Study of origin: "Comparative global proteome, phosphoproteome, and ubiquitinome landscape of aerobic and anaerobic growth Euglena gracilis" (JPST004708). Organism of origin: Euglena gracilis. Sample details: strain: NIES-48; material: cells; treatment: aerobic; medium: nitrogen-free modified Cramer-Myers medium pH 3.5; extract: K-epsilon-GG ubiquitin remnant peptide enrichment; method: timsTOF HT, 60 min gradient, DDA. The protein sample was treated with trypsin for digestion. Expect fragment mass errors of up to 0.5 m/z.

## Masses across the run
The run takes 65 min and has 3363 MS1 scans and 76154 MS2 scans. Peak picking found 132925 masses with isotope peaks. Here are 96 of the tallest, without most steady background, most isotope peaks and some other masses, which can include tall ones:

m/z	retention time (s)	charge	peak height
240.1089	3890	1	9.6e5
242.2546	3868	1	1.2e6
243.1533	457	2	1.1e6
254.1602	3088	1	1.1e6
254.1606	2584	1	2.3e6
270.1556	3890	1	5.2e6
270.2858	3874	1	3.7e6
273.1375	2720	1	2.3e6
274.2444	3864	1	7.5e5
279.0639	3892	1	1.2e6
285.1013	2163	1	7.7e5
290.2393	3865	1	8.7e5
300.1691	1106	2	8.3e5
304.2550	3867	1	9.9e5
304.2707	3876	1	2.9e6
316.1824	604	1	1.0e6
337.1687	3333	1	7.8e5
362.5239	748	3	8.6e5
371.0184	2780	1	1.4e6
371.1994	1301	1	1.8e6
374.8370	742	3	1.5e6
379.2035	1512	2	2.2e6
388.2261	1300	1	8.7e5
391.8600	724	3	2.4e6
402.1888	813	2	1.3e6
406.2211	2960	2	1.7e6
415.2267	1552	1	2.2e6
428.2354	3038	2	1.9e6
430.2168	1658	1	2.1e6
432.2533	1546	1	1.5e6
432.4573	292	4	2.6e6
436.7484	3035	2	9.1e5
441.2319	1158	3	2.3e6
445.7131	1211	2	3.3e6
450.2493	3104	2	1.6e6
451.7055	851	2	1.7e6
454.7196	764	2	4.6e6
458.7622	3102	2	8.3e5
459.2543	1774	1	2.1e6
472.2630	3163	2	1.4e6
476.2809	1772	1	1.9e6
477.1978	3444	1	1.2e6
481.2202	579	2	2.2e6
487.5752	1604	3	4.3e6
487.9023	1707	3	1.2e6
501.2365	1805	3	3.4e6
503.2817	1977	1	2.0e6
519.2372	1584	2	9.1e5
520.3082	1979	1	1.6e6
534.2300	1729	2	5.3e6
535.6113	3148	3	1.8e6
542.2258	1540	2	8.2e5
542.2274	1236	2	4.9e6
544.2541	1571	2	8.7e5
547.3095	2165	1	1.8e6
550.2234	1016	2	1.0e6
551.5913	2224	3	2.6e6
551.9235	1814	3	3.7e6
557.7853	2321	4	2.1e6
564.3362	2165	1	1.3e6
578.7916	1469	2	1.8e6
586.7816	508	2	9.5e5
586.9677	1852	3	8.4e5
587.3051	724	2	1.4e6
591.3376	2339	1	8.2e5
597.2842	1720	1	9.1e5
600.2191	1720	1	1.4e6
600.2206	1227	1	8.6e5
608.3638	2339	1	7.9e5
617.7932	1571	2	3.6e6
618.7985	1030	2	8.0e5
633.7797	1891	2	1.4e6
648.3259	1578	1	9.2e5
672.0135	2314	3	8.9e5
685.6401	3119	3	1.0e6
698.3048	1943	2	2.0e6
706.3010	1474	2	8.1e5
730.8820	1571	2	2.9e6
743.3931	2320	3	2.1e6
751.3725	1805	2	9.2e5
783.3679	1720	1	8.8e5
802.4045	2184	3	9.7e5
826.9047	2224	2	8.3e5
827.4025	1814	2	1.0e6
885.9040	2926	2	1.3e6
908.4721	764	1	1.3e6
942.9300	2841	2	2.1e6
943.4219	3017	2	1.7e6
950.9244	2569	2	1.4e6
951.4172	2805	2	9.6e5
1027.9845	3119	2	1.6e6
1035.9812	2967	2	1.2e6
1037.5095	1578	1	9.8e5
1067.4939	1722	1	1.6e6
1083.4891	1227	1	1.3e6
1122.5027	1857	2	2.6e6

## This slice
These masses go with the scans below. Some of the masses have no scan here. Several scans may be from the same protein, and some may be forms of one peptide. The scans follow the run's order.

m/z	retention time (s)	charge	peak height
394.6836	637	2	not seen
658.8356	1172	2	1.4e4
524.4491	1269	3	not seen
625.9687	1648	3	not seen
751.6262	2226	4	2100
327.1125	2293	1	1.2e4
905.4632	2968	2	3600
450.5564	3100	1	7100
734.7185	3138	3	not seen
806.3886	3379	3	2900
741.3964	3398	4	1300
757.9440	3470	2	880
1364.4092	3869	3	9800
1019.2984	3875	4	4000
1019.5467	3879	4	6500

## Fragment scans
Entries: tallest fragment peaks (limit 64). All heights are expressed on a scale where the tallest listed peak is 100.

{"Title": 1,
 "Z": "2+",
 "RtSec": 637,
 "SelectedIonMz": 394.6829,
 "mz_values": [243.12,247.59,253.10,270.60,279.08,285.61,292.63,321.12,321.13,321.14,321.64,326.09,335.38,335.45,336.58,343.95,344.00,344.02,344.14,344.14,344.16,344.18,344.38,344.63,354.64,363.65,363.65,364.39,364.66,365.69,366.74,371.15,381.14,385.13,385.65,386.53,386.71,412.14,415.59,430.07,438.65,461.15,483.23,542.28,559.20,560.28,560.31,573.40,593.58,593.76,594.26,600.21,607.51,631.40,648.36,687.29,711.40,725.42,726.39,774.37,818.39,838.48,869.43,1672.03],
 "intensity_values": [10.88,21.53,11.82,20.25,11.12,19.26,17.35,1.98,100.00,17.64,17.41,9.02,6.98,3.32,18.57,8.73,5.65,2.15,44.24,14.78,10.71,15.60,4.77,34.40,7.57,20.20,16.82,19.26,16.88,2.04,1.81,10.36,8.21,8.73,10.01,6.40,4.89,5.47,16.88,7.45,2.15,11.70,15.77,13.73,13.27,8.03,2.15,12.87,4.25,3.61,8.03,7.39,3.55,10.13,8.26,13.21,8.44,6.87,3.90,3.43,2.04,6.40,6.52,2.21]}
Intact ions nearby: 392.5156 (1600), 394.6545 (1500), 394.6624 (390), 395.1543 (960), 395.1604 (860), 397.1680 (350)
Likeliest peptide: no confident match

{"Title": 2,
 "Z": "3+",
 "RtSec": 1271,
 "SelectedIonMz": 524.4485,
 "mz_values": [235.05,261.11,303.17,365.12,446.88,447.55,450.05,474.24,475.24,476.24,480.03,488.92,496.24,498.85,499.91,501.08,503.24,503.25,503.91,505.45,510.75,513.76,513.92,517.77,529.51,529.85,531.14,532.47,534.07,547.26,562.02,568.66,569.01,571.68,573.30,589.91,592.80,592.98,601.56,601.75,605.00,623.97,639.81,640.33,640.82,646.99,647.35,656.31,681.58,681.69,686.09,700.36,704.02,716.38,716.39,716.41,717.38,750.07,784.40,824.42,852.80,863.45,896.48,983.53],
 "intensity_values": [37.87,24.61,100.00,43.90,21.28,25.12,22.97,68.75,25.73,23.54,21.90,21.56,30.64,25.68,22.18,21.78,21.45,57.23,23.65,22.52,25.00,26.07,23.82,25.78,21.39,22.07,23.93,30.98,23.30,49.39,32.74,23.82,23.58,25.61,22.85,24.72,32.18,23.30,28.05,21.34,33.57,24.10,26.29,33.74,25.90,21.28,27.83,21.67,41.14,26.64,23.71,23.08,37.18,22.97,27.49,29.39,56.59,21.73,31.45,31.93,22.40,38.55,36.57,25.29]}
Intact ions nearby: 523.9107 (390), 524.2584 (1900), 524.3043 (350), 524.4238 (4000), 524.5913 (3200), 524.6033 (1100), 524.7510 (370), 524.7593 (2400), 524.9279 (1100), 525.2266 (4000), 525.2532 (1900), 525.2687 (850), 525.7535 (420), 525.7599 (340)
Likeliest peptide: no confident match

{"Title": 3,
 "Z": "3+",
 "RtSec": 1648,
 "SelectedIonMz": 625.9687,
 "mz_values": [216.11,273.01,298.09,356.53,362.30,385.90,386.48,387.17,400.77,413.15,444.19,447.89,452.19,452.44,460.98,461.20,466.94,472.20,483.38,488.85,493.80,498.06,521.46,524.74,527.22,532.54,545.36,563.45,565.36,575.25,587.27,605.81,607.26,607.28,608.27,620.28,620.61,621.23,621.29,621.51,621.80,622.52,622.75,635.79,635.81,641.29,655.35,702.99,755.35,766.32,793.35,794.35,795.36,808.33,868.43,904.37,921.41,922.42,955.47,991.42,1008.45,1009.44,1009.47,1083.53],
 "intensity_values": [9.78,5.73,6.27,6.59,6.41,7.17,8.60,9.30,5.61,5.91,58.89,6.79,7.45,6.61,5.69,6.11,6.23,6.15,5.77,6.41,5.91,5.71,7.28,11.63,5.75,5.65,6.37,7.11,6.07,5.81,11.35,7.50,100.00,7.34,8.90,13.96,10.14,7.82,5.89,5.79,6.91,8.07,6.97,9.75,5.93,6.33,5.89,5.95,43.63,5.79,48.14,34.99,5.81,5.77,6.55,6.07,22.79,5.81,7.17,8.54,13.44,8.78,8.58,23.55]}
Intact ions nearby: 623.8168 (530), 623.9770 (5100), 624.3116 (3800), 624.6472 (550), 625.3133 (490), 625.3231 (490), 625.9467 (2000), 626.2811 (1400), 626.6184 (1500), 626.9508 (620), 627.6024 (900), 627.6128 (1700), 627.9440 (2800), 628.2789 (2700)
Likeliest peptide: SKAPAADNLSQWYGPDR
Estimated probability: 99%
Peaks accounted for: 216.11 -> b2; 387.17 -> y3; 444.19 -> y4; 461.20 -> y7^2+; 607.26 -> y5; 620.28 -> precursor-H2O^3+; 635.79 -> b12^2+; 641.29 -> b7; 755.35 -> b8; 793.35 -> y6; 868.43 -> b9; 904.37 -> y7-NH3; 921.41 -> y7; 922.42 -> y7 isotope; 955.47 -> b10; 991.42 -> y8-NH3; 1008.45 -> y8; 1009.44 -> y8 isotope; 1083.53 -> b11

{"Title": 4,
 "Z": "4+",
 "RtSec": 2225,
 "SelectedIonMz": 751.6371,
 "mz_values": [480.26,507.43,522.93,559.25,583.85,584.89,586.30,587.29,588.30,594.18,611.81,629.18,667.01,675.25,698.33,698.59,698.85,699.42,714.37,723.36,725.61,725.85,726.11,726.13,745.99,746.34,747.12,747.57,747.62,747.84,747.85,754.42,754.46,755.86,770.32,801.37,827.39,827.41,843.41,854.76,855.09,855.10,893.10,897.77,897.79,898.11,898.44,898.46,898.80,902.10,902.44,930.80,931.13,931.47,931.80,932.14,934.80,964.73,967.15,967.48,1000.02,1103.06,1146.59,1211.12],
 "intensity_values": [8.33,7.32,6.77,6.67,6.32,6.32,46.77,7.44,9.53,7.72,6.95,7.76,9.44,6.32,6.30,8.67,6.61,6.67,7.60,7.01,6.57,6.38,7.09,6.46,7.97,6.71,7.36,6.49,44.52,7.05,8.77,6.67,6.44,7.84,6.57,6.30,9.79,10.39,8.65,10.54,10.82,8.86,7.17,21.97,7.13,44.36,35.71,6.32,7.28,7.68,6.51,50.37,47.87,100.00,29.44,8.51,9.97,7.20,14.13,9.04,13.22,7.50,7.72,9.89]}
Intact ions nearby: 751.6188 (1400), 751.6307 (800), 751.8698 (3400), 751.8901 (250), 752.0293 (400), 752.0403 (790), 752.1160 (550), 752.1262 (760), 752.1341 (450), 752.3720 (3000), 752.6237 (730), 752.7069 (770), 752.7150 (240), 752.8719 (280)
Likeliest peptide: NVVEGHFNIYKAARGELVYEQPLGDGK
Estimated probability: 90%
Peaks accounted for: 586.30 -> y6; 667.01 -> b18^3+; 714.37 -> y7; 843.41 -> y8; 855.09 -> y23^3+; 898.11 -> y24^3+; 930.80 -> y25^3+; 1000.02 -> b18^2+

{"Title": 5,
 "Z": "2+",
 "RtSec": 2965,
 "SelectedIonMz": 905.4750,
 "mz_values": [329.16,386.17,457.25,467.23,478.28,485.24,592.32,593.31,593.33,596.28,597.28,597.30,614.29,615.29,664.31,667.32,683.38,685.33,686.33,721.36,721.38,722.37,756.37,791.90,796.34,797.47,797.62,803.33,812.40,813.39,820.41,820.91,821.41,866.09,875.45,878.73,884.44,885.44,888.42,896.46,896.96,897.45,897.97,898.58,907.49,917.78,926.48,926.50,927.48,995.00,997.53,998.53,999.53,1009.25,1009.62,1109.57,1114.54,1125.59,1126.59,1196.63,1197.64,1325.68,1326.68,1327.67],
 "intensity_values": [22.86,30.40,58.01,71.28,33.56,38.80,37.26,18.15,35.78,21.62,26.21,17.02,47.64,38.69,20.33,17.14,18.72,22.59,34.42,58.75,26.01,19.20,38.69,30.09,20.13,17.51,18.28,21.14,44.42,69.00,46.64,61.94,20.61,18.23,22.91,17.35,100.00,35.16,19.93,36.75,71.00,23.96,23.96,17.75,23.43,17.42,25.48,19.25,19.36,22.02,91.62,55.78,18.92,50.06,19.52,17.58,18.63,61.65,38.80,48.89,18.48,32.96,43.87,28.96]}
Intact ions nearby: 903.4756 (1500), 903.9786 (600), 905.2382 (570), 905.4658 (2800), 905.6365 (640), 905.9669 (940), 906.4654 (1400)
Likeliest peptide: AVGTGVEAQLYENLFAK
Estimated probability: 99%
Peaks accounted for: 329.16 -> b4; 386.17 -> b5; 457.25 -> a6; 467.23 -> b6-H2O; 478.28 -> y4; 485.24 -> b6; 592.32 -> y5; 593.31 -> y5 isotope; 596.28 -> b7-H2O; 597.28 -> b7-NH3; 614.29 -> b7; 667.32 -> b8-H2O; 685.33 -> b8; 721.36 -> y6; 791.90 -> y14^2+; 796.34 -> b9-NH3; 813.39 -> b9; 820.91 -> y15^2+; 884.44 -> y7; 885.44 -> y7 isotope; 896.46 -> precursor-H2O^2+; 926.48 -> b10; 997.53 -> y8; 998.53 -> y8 isotope; 1125.59 -> y9; 1126.59 -> y9 isotope; 1196.63 -> y10; 1197.64 -> y10 isotope; 1325.68 -> y11

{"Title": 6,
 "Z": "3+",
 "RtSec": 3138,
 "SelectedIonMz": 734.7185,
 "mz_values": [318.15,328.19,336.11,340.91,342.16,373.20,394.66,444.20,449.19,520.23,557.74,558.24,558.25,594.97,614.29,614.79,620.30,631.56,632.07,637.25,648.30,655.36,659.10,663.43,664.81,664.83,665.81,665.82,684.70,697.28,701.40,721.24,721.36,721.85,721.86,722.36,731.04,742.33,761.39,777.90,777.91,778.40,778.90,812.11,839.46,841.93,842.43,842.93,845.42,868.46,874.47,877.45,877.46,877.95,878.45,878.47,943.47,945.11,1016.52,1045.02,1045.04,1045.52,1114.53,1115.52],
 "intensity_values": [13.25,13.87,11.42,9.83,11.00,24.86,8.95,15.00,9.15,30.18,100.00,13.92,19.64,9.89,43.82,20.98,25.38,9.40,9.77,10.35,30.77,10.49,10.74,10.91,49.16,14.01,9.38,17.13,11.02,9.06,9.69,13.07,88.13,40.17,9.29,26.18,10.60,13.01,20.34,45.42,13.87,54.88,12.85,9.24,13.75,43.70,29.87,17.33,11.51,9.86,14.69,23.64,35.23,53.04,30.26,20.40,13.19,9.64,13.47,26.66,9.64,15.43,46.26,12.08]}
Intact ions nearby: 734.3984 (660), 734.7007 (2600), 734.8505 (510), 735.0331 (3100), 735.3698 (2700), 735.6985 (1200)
Likeliest peptide: IGFMAQLITLPQFHTEAER
Estimated probability: 99%
Peaks accounted for: 318.15 -> b3; 449.19 -> b4; 520.23 -> b5; 557.74 -> y9^2+; 614.29 -> y10^2+; 648.30 -> b6; 664.81 -> y11^2+; 697.28 -> y18^3+; 721.36 -> y12^2+; 731.04 -> b13^2+; 742.33 -> y6; 761.39 -> b7; 778.40 -> y13^2+; 841.93 -> y14^2+; 874.47 -> b8; 877.95 -> y15^2+; 1016.52 -> y17^2+; 1045.02 -> y18^2+; 1114.53 -> y9; 1115.52 -> y9 isotope

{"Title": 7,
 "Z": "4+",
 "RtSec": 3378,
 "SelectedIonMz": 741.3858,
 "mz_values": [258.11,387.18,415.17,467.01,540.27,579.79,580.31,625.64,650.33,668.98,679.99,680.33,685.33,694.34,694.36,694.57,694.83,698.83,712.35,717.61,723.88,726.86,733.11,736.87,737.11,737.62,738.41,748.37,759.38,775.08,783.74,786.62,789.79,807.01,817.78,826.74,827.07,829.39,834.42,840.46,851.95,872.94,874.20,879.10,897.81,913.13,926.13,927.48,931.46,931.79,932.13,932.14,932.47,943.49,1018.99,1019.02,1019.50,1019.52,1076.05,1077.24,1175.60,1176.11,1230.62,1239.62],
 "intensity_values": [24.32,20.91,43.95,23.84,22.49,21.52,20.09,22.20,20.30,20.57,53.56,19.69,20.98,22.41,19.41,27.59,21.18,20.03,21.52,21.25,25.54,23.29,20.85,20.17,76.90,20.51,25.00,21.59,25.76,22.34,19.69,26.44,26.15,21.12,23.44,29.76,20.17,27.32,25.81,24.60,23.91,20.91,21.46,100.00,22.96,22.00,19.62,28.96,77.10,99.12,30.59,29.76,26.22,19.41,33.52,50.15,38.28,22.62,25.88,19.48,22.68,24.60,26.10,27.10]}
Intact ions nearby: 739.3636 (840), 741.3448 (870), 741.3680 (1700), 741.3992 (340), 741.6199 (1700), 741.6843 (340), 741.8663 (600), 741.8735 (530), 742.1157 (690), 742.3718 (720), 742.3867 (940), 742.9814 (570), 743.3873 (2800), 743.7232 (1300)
Likeliest peptide: AVGTGVEAQLYENLFAKASAILHDSTEK
Estimated probability: 90%
Peaks accounted for: 258.11 -> y2-H2O; 415.17 -> y7^2+; 625.64 -> y17^3+; 679.99 -> y18^3+; 685.33 -> b8; 717.61 -> y19^3+; 737.11 -> precursor-H2O^4+; 759.38 -> y14^2+; 827.07 -> y22^3+; 829.39 -> y7; 879.10 -> y24^3+; 932.13 -> b18^2+; 1019.02 -> y18^2+; 1076.05 -> y19^2+; 1175.60 -> y21^2+; 1239.62 -> y22^2+

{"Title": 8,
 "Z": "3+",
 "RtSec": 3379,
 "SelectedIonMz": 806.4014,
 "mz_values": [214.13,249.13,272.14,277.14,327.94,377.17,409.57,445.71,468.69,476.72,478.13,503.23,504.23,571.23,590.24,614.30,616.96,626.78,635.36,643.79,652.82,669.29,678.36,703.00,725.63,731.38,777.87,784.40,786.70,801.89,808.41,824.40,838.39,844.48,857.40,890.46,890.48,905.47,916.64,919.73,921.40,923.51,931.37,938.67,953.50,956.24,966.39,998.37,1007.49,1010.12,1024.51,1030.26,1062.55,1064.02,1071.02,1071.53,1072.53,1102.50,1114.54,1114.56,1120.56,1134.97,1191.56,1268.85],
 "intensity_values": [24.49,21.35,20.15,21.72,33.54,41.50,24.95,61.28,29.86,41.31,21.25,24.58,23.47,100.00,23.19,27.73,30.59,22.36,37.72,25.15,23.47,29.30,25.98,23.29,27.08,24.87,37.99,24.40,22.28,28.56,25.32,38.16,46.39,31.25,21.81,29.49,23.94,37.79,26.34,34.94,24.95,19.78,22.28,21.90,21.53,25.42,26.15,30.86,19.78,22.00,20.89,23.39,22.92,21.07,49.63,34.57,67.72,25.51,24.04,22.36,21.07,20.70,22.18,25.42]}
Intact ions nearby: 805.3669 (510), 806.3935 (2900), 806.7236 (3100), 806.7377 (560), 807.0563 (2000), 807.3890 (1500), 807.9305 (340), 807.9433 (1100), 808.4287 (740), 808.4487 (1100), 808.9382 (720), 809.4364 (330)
Likeliest peptide: LYPGGPFDPLGLANDPDAFAELK
Estimated probability: 90%
Peaks accounted for: 249.13 -> a2; 277.14 -> b2; 445.71 -> y8^2+; 503.23 -> y9^2+; 590.24 -> y5-NH3; 614.30 -> b12^2+; 652.82 -> y12^2+; 678.36 -> y6; 890.46 -> y8; 1071.02 -> y21^2+; 1102.50 -> y10-NH3; 1114.54 -> b11

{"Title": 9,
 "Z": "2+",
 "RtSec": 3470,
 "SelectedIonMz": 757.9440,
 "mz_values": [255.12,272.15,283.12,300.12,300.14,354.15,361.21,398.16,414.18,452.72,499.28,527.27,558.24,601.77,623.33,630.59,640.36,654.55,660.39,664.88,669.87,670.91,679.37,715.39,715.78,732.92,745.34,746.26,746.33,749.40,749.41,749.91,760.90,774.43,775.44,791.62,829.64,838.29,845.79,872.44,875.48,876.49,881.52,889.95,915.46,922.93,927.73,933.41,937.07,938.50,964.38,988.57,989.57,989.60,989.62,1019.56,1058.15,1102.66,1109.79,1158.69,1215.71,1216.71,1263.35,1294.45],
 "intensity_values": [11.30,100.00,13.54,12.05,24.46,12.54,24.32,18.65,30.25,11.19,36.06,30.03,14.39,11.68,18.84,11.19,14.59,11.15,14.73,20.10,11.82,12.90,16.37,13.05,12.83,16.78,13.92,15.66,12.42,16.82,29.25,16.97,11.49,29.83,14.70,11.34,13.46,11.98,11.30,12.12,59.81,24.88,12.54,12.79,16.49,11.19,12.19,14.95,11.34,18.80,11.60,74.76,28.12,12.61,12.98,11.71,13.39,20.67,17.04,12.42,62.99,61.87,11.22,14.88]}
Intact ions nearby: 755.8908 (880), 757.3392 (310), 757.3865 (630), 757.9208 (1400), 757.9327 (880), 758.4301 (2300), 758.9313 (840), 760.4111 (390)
Likeliest peptide: WLGGILTNWITIK
Estimated probability: 99%
Peaks accounted for: 272.15 -> a2; 300.14 -> b2; 361.21 -> y3; 414.18 -> b4; 499.28 -> a5; 527.27 -> b5; 640.36 -> b6; 660.39 -> y5; 664.88 -> y12^2+; 774.43 -> y6; 775.44 -> y6 isotope; 875.48 -> y7; 876.49 -> y7 isotope; 988.57 -> y8; 989.57 -> y8 isotope; 1158.69 -> y10; 1215.71 -> y11

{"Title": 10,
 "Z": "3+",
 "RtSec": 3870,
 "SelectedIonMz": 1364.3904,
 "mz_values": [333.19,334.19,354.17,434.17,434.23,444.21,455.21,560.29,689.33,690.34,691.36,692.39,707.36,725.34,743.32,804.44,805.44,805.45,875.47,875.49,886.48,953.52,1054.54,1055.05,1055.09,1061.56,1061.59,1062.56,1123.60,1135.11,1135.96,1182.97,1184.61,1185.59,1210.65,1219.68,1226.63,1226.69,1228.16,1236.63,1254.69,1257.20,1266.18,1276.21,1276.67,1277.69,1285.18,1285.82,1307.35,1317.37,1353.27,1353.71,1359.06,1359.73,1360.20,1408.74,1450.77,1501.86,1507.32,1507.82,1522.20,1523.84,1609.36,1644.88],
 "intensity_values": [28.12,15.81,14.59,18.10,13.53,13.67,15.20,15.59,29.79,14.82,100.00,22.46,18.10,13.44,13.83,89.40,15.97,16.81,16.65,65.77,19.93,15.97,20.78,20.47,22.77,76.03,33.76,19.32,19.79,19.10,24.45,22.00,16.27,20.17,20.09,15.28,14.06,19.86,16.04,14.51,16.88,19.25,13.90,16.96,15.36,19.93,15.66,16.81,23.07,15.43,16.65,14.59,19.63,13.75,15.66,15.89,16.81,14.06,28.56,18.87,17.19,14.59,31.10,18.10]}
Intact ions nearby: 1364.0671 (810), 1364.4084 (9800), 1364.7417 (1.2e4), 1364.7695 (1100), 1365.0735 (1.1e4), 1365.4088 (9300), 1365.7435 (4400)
Likeliest peptide: LN(deam)GEGTGLPLGINDPILFWVM(ox)LTVFTTIWALWATSVK
Estimated probability: 80%
Peaks accounted for: 333.19 -> y3; 434.17 -> y4; 444.21 -> a5; 455.21 -> b5-NH3; 691.36 -> y6; 692.39 -> y6 isotope; 725.34 -> b8-H2O; 743.32 -> b8; 804.44 -> y7; 805.44 -> y7 isotope; 875.49 -> y8; 953.52 -> b10; 1054.54 -> b20^2+; 1061.56 -> y9; 1123.60 -> b12; 1135.11 -> y19^2+; 1184.61 -> b22^2+; 1219.68 -> b13-H2O; 1359.73 -> y12-NH3; 1408.74 -> b26^2+; 1523.84 -> y13

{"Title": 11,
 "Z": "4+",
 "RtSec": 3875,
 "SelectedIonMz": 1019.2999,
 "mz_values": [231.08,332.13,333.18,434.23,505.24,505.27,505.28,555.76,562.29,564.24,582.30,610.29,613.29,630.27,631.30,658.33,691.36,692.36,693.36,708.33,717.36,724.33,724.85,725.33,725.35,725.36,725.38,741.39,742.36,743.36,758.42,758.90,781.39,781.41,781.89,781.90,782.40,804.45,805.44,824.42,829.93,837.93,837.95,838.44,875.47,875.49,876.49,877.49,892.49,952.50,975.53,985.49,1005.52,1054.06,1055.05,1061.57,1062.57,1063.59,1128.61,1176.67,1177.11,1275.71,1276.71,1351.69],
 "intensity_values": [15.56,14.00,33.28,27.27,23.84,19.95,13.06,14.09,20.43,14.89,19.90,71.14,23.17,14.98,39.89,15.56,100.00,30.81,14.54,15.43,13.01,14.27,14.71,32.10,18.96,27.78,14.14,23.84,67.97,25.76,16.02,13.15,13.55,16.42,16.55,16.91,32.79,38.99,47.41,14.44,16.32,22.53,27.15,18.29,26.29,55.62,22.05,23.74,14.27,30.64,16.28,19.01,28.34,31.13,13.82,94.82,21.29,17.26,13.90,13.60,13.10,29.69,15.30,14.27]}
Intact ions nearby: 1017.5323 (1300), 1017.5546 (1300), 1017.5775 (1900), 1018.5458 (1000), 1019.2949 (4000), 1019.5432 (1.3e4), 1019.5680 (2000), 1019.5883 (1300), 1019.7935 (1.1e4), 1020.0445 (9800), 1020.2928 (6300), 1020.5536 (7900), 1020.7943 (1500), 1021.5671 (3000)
Likeliest peptide: LNGEGTGLPLGINDPILFWVMLTVFTTIWALWATSVK
Estimated probability: 90%
Peaks accounted for: 333.18 -> y3; 434.23 -> y4; 505.24 -> y5; 691.36 -> y6; 692.36 -> y6 isotope; 724.33 -> b8-H2O; 725.36 -> b8-NH3; 742.36 -> b8; 743.36 -> b8 isotope; 804.45 -> y7; 875.49 -> y8; 876.49 -> y8 isotope; 952.50 -> b10; 1054.06 -> b20^2+; 1061.57 -> y9; 1062.57 -> y9 isotope; 1275.71 -> y11; 1276.71 -> y11 isotope; 1351.69 -> b14

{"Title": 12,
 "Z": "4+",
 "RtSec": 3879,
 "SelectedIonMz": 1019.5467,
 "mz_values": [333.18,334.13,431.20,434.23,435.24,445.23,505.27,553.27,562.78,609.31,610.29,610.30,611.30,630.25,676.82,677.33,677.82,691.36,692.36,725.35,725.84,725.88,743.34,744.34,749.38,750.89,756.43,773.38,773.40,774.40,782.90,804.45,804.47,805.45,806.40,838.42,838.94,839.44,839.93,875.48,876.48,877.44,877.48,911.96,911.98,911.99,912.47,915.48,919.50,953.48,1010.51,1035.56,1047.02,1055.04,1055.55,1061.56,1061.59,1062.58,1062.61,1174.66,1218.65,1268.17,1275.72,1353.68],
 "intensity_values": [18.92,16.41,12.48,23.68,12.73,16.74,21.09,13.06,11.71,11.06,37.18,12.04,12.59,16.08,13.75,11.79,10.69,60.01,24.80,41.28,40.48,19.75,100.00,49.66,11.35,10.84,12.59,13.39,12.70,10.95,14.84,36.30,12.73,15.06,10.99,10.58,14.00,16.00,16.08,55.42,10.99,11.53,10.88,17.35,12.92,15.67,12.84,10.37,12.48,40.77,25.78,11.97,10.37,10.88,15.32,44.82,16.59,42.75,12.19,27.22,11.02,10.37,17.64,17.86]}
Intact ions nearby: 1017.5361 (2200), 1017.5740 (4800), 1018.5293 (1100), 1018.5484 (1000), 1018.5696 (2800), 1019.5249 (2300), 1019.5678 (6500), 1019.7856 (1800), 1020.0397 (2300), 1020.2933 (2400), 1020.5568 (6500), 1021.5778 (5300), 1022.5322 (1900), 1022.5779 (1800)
Relative to scan 11, the neutral mass is about 0.99 Da heavier. The peaks in common include that scan's y3, y4, y5, y6, y7, y8, y9 and y11.
Likeliest peptide: LN(deam)GEGTGLPLGINDPILFWVMLTVFTTIWALWATSVK
Estimated probability: 80%
Peaks accounted for: 333.18 -> y3; 434.23 -> y4; 505.27 -> y5; 630.25 -> b7; 691.36 -> y6; 692.36 -> y6 isotope; 725.35 -> b8-H2O or b15^2+; 743.34 -> b8; 744.34 -> b8 isotope; 804.45 -> y7; 875.48 -> y8; 876.48 -> y8 isotope; 911.96 -> b18^2+; 953.48 -> b10; 1010.51 -> b11; 1055.04 -> b20^2+; 1061.56 -> y9; 1174.66 -> y10; 1275.72 -> y11

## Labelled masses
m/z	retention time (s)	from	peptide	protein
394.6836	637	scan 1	not assigned	-
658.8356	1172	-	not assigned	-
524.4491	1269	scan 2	not assigned	-
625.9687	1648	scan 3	SKAPAADNLSQWYGPDR	LHCPII
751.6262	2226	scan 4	NVVEGHFNIYKAARGELVYEQPLGDGK	MS-ICL
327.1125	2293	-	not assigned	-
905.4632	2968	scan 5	AVGTGVEAQLYENLFAK	MS-ICL
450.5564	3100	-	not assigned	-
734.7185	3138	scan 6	IGFMAQLITLPQFHTEAER	MS-ICL
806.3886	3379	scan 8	LYPGGPFDPLGLANDPDAFAELK	LHCPII
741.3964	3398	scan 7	AVGTGVEAQLYENLFAKASAILHDSTEK	MS-ICL
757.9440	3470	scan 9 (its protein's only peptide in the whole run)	WLGGILTNWITIK	rps2 (rests on one peptide)
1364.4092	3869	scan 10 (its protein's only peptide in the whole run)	LN(deam)GEGTGLPLGINDPILFWVM(ox)LTVFTTIWALWATSVK (uncertain)	psbW, if the peptide is right (rests on one peptide)
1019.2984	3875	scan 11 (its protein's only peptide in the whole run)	LNGEGTGLPLGINDPILFWVMLTVFTTIWALWATSVK	psbW (rests on one peptide)
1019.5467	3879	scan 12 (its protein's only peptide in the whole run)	LN(deam)GEGTGLPLGINDPILFWVMLTVFTTIWALWATSVK (uncertain)	psbW, if the peptide is right (rests on one peptide)

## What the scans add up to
- Scans 3 and 8: 2 peptides of Chlorophyll a/b binding protein (LHCPII, Q39726, Euglena gracilis). These scans cover residues 141-157 and 293-315 of its 334 residues.
- Scans 4, 5, 6 and 7: 4 peptides of malate synthase (MS-ICL, Q8LPA6, Euglena gracilis). These scans cover residues 145-171, 1078-1096 and 1135-1162 of its 1165 residues.